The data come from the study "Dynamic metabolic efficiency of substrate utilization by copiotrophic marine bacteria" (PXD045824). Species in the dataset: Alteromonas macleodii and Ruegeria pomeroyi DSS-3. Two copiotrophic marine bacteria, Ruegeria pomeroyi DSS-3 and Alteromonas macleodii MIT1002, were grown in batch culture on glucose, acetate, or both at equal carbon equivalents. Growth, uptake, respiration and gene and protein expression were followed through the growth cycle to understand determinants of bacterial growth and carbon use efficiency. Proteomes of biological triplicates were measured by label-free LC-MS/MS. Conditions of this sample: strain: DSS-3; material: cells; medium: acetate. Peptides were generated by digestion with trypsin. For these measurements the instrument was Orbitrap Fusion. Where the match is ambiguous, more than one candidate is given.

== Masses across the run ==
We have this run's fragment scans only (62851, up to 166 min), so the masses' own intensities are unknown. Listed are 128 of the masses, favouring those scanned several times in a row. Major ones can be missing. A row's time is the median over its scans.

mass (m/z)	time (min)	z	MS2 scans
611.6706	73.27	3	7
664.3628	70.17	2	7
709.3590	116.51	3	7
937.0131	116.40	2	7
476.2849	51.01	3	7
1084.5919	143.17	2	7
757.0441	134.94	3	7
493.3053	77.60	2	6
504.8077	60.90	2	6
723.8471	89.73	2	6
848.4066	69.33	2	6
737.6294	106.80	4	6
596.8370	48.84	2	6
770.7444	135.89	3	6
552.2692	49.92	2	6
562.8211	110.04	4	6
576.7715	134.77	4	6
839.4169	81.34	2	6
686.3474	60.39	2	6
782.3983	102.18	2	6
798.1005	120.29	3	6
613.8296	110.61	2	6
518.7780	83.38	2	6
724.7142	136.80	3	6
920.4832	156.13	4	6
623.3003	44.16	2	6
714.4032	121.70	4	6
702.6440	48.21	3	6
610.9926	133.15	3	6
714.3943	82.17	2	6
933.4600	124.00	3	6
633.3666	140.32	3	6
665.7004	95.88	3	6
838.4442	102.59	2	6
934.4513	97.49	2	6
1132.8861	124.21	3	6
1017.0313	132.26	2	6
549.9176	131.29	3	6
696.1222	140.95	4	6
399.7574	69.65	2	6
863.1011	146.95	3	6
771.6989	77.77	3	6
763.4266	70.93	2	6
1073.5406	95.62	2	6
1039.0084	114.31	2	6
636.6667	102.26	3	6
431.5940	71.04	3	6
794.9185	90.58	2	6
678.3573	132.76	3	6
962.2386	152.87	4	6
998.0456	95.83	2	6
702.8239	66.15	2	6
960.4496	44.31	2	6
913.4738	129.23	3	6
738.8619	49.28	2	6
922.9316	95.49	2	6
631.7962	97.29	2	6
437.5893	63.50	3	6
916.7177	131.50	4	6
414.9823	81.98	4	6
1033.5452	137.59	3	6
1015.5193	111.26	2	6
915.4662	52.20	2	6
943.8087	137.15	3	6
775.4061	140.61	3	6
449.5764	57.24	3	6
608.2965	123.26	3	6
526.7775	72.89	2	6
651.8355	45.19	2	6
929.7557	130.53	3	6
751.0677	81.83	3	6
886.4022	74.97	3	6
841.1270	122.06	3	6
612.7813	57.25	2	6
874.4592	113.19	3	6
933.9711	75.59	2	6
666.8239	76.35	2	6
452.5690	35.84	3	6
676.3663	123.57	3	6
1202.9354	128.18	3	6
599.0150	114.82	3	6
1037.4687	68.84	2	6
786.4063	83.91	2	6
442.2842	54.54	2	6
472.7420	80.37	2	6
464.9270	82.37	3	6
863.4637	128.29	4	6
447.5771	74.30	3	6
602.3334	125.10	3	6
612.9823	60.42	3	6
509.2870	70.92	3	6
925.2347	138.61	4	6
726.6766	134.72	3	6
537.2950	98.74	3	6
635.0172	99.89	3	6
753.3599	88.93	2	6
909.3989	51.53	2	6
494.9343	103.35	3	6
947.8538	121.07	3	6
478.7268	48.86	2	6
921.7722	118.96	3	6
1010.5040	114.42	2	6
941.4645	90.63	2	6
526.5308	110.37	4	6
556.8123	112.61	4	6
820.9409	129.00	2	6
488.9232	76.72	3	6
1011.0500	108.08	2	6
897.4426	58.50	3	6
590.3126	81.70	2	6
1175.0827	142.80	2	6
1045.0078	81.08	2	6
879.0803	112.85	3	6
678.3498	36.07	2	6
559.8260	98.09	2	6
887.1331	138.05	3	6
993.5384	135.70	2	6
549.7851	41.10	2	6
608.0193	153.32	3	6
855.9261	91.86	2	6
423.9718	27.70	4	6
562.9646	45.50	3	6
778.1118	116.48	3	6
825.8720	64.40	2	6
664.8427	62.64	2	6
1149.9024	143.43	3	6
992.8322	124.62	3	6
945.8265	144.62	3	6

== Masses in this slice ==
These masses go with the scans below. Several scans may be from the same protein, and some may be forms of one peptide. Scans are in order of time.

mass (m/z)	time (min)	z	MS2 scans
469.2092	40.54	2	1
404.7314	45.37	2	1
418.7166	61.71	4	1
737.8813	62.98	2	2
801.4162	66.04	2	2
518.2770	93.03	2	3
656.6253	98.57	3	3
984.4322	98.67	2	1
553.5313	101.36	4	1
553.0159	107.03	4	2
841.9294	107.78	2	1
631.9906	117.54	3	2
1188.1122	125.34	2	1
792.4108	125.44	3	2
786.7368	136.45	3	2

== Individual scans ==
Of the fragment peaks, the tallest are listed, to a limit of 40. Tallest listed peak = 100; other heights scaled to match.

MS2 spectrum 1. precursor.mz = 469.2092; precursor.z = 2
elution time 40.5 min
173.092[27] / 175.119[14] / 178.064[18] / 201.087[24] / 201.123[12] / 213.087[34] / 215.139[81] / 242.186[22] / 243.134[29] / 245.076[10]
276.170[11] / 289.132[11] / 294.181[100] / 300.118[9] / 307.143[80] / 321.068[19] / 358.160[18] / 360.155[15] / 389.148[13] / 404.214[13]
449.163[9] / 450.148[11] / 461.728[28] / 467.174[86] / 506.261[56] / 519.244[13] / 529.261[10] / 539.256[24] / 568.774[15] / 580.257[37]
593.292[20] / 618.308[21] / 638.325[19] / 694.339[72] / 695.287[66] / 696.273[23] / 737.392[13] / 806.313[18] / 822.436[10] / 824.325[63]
Peptide call: IEDIC(cam)C(cam)K
Estimated confidence: confident, 99%
Runners-up: nothing close
Protein: FeS assembly protein SufD (SPO2017, Q5LRV6)
Explained peaks: a(2) 215.139; b(2) 243.134; ED internal 245.076; y(2)-H2O 289.132; y(2) 307.143; C(cam)C(cam) internal 321.068; b(3) 358.160; DIC(cam) internal 389.148; y(3)-H2O 449.163; y(3)-NH3 450.148; y(3) 467.174; y(4) 580.257; y(5) 695.287; y(6)-H2O 806.313; y(6) 824.325
Probable second peptide in the scan: LKTSPDFK [z=2] - b(2) 242.186; y(2) 294.181; y(4) 506.261; y(5) 593.292; y(6) 694.339; y(7) 822.436

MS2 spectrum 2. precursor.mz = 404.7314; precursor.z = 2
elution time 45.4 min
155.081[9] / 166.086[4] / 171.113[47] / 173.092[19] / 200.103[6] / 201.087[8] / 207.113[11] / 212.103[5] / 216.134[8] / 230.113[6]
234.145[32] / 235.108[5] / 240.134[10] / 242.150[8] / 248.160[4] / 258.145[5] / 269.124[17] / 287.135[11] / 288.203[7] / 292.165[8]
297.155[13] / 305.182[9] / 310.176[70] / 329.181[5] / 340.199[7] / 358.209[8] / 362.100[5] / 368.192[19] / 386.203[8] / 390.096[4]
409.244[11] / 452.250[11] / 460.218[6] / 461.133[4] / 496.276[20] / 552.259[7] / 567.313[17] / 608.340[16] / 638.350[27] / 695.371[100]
Peptide call: LGAASVYK
Estimated confidence: confident, 99%
Runners-up: nothing close
Protein: FeS assembly protein SufD (SPO2017, Q5LRV6)
Explained peaks: b(2) 171.113; GAA internal 200.103; AAS-H2O internal 212.103; AAS internal 230.113; ASV-H2O internal 240.134; b(3) 242.150; ASV internal 258.145; GAAS internal 287.135; y(2)-H2O 292.165; y(2) 310.176; AASV internal 329.181; y(3) 409.244; y(4) 496.276; y(5) 567.313; y(6) 638.350; y(7) 695.371

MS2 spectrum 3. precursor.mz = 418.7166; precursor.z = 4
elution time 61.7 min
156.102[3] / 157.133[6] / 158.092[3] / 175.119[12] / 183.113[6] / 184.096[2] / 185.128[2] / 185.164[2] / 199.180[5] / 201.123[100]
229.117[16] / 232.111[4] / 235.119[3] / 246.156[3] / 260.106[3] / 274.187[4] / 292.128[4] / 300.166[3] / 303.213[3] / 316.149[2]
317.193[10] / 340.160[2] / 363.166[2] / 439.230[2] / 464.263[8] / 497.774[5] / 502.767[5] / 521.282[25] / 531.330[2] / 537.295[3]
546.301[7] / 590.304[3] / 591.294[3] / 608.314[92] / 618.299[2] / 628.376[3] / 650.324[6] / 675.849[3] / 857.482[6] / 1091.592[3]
Peptide call: HASESSDALLHHVIR
Estimated confidence: possible, 50%
Runners-up: something else, possible, 50%
Protein: FeS assembly protein SufD (SPO2017, Q5LRV6), if the peptide is right
Explained peaks: y(1)-NH3 158.092; y(1) 175.119

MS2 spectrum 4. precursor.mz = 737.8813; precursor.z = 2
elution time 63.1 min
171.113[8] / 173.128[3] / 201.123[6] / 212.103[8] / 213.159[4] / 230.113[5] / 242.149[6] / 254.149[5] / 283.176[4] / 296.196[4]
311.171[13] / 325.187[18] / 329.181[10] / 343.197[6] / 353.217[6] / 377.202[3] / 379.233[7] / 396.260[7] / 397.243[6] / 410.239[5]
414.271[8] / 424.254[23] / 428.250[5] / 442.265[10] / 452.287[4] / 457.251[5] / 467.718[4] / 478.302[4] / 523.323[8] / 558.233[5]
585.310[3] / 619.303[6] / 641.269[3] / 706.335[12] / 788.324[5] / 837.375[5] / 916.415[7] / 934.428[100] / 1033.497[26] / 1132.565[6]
Peptide call: LGATVVPMSGGQTEK
Estimated confidence: confident, 99%
Runners-up: nothing close
Protein: Phenylacetate-coenzyme A ligase (paaF, Q5LVG0)
Explained peaks: b(2) 171.113; TV-CO internal 173.128; TV internal 201.123; QT-H2O internal 212.103; QT internal 230.113; b(3) 242.149; VVP internal 296.196; b(4)-H2O 325.187; GATV internal 329.181; b(4) 343.197; y(3) 377.202; TVVP internal 397.243; a(5) 414.271; b(5)-H2O 424.254; b(5) 442.265; y(9)++ 467.718; b(6)-H2O 523.323; PMSGGQ internal 558.233; y(6) 619.303; y(7) 706.335; y(8) 837.375; y(9)-H2O 916.415; y(9) 934.428; y(10) 1033.497; y(11) 1132.565

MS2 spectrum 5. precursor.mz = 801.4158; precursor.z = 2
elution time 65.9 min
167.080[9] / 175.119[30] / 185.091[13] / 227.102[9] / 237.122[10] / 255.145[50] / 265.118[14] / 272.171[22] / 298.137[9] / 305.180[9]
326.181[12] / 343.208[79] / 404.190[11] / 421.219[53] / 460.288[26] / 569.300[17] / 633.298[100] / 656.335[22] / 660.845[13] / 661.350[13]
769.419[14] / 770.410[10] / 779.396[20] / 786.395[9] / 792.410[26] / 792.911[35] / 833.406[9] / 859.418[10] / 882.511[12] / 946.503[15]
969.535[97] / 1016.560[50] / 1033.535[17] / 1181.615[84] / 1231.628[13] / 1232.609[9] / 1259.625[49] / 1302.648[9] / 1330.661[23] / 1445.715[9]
Peptide call: YTRPDSLISPEAPR
Estimated confidence: confident, 99%
Runners-up: nothing close
Protein: FeS assembly protein SufD (SPO2017, Q5LRV6)
Explained peaks: SP-H2O internal 167.080; y(1) 175.119; SP internal 185.091; PE internal 227.102; a(2) 237.122; y(2)-NH3 255.145; b(2) 265.118; y(2) 272.171; PEA internal 298.137; y(3)-NH3 326.181; y(3) 343.208; b(3)-NH3 404.190; b(3) 421.219; y(5) 569.300; b(5) 633.298; y(6) 656.335; y(12)-NH3++ 660.845; y(12)-NH3++ isotope 661.350; y(7) 769.419; p-H2O++ 792.410; p-NH3++ 792.911; b(7) 833.406; y(8) 882.511; b(8) 946.503; y(9) 969.535; b(9) 1033.535; y(11) 1181.615; a(11) 1231.628; b(11) 1259.625; b(12) 1330.661

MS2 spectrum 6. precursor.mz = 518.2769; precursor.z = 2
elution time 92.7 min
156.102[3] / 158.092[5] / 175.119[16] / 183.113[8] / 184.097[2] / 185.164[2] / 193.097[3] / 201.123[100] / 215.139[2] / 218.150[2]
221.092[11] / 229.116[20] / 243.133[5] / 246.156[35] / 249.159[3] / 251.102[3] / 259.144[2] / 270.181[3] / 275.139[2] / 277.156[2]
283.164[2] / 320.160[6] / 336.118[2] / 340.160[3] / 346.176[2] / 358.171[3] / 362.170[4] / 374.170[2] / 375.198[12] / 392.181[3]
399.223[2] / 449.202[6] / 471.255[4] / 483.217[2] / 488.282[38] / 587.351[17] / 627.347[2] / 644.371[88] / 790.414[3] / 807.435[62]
Peptide call: DLYGVLEAR
Estimated confidence: confident, 99%
Runners-up: nothing close
Protein: FeS assembly protein SufD (SPO2017, Q5LRV6)
Explained peaks: y(1)-NH3 158.092; y(1) 175.119; YG-CO internal 193.097; a(2) 201.123; LE-CO internal 215.139; YG internal 221.092; b(2) 229.116; LE internal 243.133; y(2) 246.156; LY-CO internal 249.159; GVL internal 270.181; LY internal 277.156; YGV internal 320.160; y(3)-NH3 358.171; b(3)-H2O 374.170; y(3) 375.198; b(3) 392.181; GVLE internal 399.223; b(4) 449.202; y(4)-NH3 471.255; y(4) 488.282; y(5) 587.351; y(6)-NH3 627.347; y(6) 644.371; y(7) 807.435

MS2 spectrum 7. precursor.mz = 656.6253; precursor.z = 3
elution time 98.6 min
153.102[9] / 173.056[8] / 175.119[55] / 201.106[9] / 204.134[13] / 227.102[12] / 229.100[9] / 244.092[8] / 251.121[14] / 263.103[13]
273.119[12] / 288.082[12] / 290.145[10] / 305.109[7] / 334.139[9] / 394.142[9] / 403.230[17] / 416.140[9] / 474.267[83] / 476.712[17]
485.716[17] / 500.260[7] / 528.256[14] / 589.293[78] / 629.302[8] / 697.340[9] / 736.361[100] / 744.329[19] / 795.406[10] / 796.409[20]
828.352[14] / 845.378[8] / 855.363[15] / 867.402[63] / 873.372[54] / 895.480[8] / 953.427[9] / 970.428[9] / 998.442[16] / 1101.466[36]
Peptide call: AATFHTDEPMMFDAIDR
Estimated confidence: confident, 99%
Runners-up: nothing close
Protein: FeS assembly protein SufD (SPO2017, Q5LRV6)
Explained peaks: y(1) 175.119; PM-CO internal 201.106; EP internal 227.102; PM internal 229.100; FD internal 263.103; y(2)-NH3 273.119; y(2) 290.145; FDA internal 334.139; MFD internal 394.142; y(3) 403.230; y(4) 474.267; b(9)-H2O++ 476.712; b(9)++ 485.716; a(5) 500.260; b(5) 528.256; y(5) 589.293; b(6) 629.302; y(6) 736.361; b(7) 744.329; a(8) 845.378; b(8)-H2O 855.363; y(7) 867.402; b(8) 873.372; b(9) 970.428; y(8) 998.442; b(10) 1101.466

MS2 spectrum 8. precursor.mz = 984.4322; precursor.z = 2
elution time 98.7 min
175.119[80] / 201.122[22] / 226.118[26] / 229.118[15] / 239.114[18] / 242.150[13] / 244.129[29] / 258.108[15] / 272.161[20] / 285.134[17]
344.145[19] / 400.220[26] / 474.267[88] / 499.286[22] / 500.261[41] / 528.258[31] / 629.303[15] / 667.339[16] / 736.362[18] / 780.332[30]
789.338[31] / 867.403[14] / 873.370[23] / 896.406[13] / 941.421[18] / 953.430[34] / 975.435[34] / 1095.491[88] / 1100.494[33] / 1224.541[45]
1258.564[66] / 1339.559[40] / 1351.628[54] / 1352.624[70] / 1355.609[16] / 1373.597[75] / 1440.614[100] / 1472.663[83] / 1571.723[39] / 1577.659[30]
The same neutral mass as scan 7, at another charge and at about the same time. The peaks in common include scan 7's b(5), b(6), b(8), y(1), y(4), y(6) and y(7).
Peptide call: AATFHTDEPMMFDAIDR
Estimated confidence: confident, 99%
Runners-up: nothing close
Protein: FeS assembly protein SufD (SPO2017, Q5LRV6)
Explained peaks: y(1) 175.119; ID-CO internal 201.122; b(3)-H2O 226.118; ID internal 229.118; HT internal 239.114; b(3) 244.129; FH internal 285.134; y(4) 474.267; a(5) 500.261; b(5) 528.258; b(6) 629.303; y(6) 736.362; y(13)-H2O++ 780.332; y(13)++ 789.338; y(7) 867.403; b(8) 873.370; p-H2O++ 975.435; y(9) 1095.491; y(10) 1224.541; y(11) 1339.559; y(12) 1440.614; y(13) 1577.659

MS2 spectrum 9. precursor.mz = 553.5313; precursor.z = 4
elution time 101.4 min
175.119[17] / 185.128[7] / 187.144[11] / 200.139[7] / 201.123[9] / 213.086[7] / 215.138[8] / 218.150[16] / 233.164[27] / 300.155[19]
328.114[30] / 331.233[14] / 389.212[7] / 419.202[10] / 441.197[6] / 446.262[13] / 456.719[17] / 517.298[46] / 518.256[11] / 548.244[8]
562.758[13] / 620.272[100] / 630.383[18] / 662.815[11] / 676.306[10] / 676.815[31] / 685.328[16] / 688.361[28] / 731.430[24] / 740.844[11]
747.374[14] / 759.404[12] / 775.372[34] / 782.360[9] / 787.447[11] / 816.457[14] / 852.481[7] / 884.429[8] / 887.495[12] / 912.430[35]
Peptide call: RFDEAGVHPDDLQTLADLAK
Estimated confidence: confident, 99%
Runners-up: nothing close
Protein: Phenylacetate-coenzyme A ligase (paaF, Q5LVG0)
Explained peaks: LA internal 185.128; TL-CO internal 187.144; y(2)-H2O 200.139; y(2)-NH3 201.123; PD internal 213.086; TL internal 215.138; y(2) 218.150; LAD internal 300.155; PDD internal 328.114; y(3) 331.233; b(3) 419.202; PDDL internal 441.197; y(4) 446.262; b(8)++ 456.719; y(5) 517.298; b(4) 548.244; b(10)++ 562.758; b(11)++ 620.272; y(6) 630.383; b(6) 676.306; b(12)++ 676.815; y(7) 731.430; b(13)++ 740.844; a(7) 747.374; y(14)-H2O++ 759.404; b(7) 775.372; b(14)-H2O++ 782.360; b(8) 912.430

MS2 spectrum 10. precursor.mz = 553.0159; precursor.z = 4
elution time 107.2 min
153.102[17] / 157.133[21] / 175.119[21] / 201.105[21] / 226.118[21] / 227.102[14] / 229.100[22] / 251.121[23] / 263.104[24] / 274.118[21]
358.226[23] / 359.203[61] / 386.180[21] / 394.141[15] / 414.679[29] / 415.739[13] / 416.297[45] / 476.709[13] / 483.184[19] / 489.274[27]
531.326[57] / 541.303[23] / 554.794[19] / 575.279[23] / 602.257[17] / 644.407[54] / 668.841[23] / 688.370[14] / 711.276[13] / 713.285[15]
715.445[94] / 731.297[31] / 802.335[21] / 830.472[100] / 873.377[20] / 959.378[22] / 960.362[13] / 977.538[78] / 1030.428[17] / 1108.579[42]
Against scan 7, the neutral mass is about 241.18 Da heavier. Shared peaks include that scan's b(8). Shifted by that mass: scan 7's y(1) to 416.297 (y(3) here), y(2) to 531.326 (y(4) here), y(3) to 644.407 (y(5) here), y(4) to 715.445 (y(6) here), y(5) to 830.472 (y(7) here).
Peptide call: AATFHTDEPMMFDAIDRLK
Estimated confidence: probable, 90%
Runners-up: nothing close
Protein: FeS assembly protein SufD (SPO2017, Q5LRV6)
Explained peaks: PM-CO internal 201.105; b(3)-H2O 226.118; EP internal 227.102; PM internal 229.100; FD internal 263.104; y(6)++ 358.226; TFH internal 386.180; MFD internal 394.141; y(7)++ 415.739; y(3) 416.297; b(9)-H2O++ 476.709; HTDE internal 483.184; y(8)++ 489.274; y(4) 531.326; y(9)++ 554.794; y(5) 644.407; y(11)++ 668.841; y(6) 715.445; y(7) 830.472; b(8) 873.377; y(8) 977.538; y(9) 1108.579

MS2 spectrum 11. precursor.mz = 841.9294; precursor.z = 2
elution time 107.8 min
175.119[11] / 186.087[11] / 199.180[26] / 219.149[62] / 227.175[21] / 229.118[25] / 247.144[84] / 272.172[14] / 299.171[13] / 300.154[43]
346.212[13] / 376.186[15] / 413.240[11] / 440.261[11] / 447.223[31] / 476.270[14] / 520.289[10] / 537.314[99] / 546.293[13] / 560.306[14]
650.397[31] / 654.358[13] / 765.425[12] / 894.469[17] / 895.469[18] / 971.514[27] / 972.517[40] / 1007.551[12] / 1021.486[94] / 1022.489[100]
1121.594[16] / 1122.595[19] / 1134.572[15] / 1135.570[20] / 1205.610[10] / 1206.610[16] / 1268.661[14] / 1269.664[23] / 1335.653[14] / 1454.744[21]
Peptide call: VFVEALPTMTDELSK as its M+3 isotope
Estimated confidence: probable, 85%
Runners-up: something else, unlikely, 15%
Protein: Phenylacetate-coenzyme A ligase (paaF, Q5LVG0)
Explained peaks: a(2) 219.149; b(2) 247.144; VEA internal 300.154; b(3) 346.212; FVE internal 376.186; VEAL internal 413.240; FVEA internal 447.223; y(4) 476.270; b(5) 546.293; y(9) 1021.486; y(9) isotope 1022.489; y(10) 1134.572; y(10) isotope 1135.570; y(11) 1205.610; y(11) isotope 1206.610

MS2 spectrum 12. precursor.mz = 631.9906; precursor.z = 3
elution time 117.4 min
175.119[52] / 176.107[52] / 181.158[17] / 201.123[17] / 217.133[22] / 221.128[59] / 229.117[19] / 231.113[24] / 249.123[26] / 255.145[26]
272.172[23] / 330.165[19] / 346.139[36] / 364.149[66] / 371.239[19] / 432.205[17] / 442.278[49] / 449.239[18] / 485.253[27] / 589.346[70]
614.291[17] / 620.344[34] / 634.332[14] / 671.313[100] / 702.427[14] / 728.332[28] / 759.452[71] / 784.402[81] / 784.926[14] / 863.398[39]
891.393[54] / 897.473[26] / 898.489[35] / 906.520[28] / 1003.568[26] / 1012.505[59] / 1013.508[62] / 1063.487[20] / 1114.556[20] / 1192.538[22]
Peptide call: NDLRDNYPFGLFAVPR
Estimated confidence: confident, 99%
Runners-up: nothing close
Protein: Phenylacetate-coenzyme A ligase (paaF, Q5LVG0)
Explained peaks: y(1) 175.119; y(2)-NH3 255.145; y(2) 272.172; y(3) 371.239; y(4) 442.278; y(5) 589.346; b(5) 614.291; y(6) 702.427; b(6) 728.332; y(7) 759.452; a(7) 863.398; b(7) 891.393; y(8) 906.520; y(9) 1003.568; b(10) 1192.538
Probable second peptide in the scan: FTDLLGEFYR [z=2] - b(2) 249.123; b(3) 364.149; y(3) 485.253; y(5) 671.313; y(6) 784.402; y(8) 1012.505

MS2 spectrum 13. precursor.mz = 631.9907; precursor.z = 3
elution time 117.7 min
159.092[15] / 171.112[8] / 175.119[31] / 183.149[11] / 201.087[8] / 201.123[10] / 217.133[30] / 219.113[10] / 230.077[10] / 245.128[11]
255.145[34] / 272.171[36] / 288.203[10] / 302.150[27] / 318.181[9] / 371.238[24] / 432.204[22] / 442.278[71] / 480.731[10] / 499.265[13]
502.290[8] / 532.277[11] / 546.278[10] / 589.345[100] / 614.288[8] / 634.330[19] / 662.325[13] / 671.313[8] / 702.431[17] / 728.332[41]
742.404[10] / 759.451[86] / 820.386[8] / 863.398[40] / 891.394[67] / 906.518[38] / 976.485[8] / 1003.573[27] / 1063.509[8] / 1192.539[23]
Same precursor as scan 12 and at about the same time. Recurring here: scan 12's y(2), y(3), y(4), y(5), y(6), y(7), y(8) and y(9).
Peptide call: NDLRDNYPFGLFAVPR
Estimated confidence: confident, 99%
Runners-up: nothing close
Protein: Phenylacetate-coenzyme A ligase (paaF, Q5LVG0)
Explained peaks: GL internal 171.112; y(1) 175.119; PF-CO internal 217.133; FA internal 219.113; b(2) 230.077; PF internal 245.128; y(2)-NH3 255.145; y(2) 272.171; PFG internal 302.150; FGL internal 318.181; y(3) 371.238; y(4) 442.278; b(4) 499.265; y(9)++ 502.290; y(5) 589.345; b(5) 614.288; y(6) 702.431; b(6) 728.332; y(7) 759.451; a(7) 863.398; b(7) 891.394; y(8) 906.518; y(9) 1003.573; b(10) 1192.539

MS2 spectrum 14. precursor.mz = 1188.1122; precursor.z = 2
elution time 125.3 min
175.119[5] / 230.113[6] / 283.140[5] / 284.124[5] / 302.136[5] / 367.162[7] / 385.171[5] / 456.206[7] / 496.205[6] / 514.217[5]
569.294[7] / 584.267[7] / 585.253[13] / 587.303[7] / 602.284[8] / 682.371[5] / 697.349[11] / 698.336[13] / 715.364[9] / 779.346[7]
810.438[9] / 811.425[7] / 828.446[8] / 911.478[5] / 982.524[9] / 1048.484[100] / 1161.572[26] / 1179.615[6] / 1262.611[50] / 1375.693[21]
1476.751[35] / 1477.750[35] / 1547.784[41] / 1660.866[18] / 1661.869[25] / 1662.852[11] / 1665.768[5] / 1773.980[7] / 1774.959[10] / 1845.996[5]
Peptide call: QTATEALLATLTLPTAGC(cam)TQSAR
Estimated confidence: confident, 99%
Runners-up: nothing close
Protein: FeS assembly protein SufD (SPO2017, Q5LRV6)
Explained peaks: y(1) 175.119; b(2) 230.113; b(3)-H2O 283.140; b(3)-NH3 284.124; ATE internal 302.136; b(4)-NH3 385.171; b(5)-NH3 514.217; b(6)-H2O 584.267; b(6)-NH3 585.253; b(6) 602.284; b(7)-H2O 697.349; b(7)-NH3 698.336; b(7) 715.364; y(7) 779.346; b(8)-H2O 810.438; b(8)-NH3 811.425; b(8) 828.446; b(10)-H2O 982.524; y(10) 1048.484; y(11) 1161.572; p-NH3++ 1179.615; y(12) 1262.611; y(13) 1375.693; y(14) 1476.751; y(14) isotope 1477.750; y(15) 1547.784; y(16) 1660.866; y(16) isotope 1661.869

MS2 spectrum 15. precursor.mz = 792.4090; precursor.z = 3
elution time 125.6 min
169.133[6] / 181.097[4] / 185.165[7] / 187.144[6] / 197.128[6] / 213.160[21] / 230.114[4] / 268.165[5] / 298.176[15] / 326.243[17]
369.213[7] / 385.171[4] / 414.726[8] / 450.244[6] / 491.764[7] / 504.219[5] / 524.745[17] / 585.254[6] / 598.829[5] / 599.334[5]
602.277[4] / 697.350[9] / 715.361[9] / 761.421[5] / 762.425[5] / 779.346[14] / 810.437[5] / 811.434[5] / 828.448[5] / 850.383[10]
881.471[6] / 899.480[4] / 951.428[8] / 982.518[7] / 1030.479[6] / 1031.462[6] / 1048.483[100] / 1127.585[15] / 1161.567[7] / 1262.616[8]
The same neutral mass as scan 14, at another charge and at about the same time. Shared peaks include that scan's b(2), b(6), b(7), b(8), y(7), y(10), y(11) and y(12).
Peptide call: QTATEALLATLTLPTAGC(cam)TQSAR
Estimated confidence: confident, 99%
Runners-up: nothing close
Protein: FeS assembly protein SufD (SPO2017, Q5LRV6)
Explained peaks: b(2) 230.114; b(4)-NH3 385.171; y(10)++ 524.745; b(6)-NH3 585.254; b(6) 602.277; b(7)-H2O 697.350; b(7) 715.361; y(7) 779.346; b(8)-H2O 810.437; b(8) 828.448; y(8) 850.383; b(9)-H2O 881.471; b(9) 899.480; y(9) 951.428; b(10)-H2O 982.518; y(10)-H2O 1030.479; y(10)-NH3 1031.462; y(10) 1048.483; y(11) 1161.567; y(12) 1262.616

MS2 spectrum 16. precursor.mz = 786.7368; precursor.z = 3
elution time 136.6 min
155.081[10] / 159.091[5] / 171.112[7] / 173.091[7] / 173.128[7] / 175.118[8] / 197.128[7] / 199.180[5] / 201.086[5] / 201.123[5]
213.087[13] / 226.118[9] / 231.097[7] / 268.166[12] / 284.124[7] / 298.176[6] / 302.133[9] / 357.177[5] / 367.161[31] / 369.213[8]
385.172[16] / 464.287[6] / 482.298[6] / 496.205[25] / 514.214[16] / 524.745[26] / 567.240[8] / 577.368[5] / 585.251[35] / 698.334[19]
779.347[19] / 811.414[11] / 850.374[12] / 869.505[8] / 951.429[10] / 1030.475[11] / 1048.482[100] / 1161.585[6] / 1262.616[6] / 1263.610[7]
Relative to scan 15, the neutral mass is about 17.02 Da lighter. The peaks in common include scan 15's y(7), y(9), y(10), y(10)++ and y(12). Shifted by that mass: scan 15's b(6) to 585.251, b(7) to 698.334, b(8) to 811.414.
Peptide call: (pyro)-QTATEALLATLTLPTAGC(cam)TQSAR
Estimated confidence: confident, 99%
Runners-up: nothing close
Protein: FeS assembly protein SufD (SPO2017, Q5LRV6)
Explained peaks: TA-H2O internal 155.081; TA internal 173.091; y(1) 175.118; EA internal 201.086; b(2) 213.087; TE internal 231.097; b(3) 284.124; ATE internal 302.133; a(4) 357.177; b(4)-H2O 367.161; b(4) 385.172; b(5)-H2O 496.205; b(5) 514.214; y(10)++ 524.745; b(6)-H2O 567.240; b(6) 585.251; b(7) 698.334; y(7) 779.347; b(8) 811.414; y(9) 951.429; y(10)-H2O 1030.475; y(10) 1048.482; y(12) 1262.616; y(12) isotope 1263.610

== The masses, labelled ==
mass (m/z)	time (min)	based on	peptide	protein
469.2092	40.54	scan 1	IEDIC(cam)C(cam)K	FeS assembly protein SufD (Q5LRV6)
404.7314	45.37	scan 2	LGAASVYK	FeS assembly protein SufD (Q5LRV6)
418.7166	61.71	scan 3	HASESSDALLHHVIR (only a guess)	FeS assembly protein SufD (Q5LRV6), if the peptide is right
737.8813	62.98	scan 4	LGATVVPMSGGQTEK	paaF
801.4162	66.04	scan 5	YTRPDSLISPEAPR	FeS assembly protein SufD (Q5LRV6)
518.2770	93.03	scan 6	DLYGVLEAR	FeS assembly protein SufD (Q5LRV6)
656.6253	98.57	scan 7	AATFHTDEPMMFDAIDR	FeS assembly protein SufD (Q5LRV6)
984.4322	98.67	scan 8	AATFHTDEPMMFDAIDR	FeS assembly protein SufD (Q5LRV6)
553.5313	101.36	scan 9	RFDEAGVHPDDLQTLADLAK	paaF
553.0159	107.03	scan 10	AATFHTDEPMMFDAIDRLK	FeS assembly protein SufD (Q5LRV6)
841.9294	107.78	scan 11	VFVEALPTMTDELSK as its M+3 isotope	paaF
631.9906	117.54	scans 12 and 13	NDLRDNYPFGLFAVPR	paaF
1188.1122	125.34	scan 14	QTATEALLATLTLPTAGC(cam)TQSAR	FeS assembly protein SufD (Q5LRV6)
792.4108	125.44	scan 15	QTATEALLATLTLPTAGC(cam)TQSAR	FeS assembly protein SufD (Q5LRV6)
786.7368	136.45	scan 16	(pyro)-QTATEALLATLTLPTAGC(cam)TQSAR	FeS assembly protein SufD (Q5LRV6)

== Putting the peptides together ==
- Scans 1, 2, 5, 6, 7, 8, 10, 14, 15 and 16: 7 peptides of FeS assembly protein SufD (SPO2017, Q5LRV6). These scans cover residues 8-30, 52-84, 110-116, 123-131 and 239-246 of its 426 residues. Scan 3 may belong here too.
- Scans 4, 9, 11, 12 and 13: 4 peptides of Phenylacetate-coenzyme A ligase (paaF, Q5LVG0). These scans cover residues 47-66, 73-88, 158-172 and 376-390 of its 436 residues.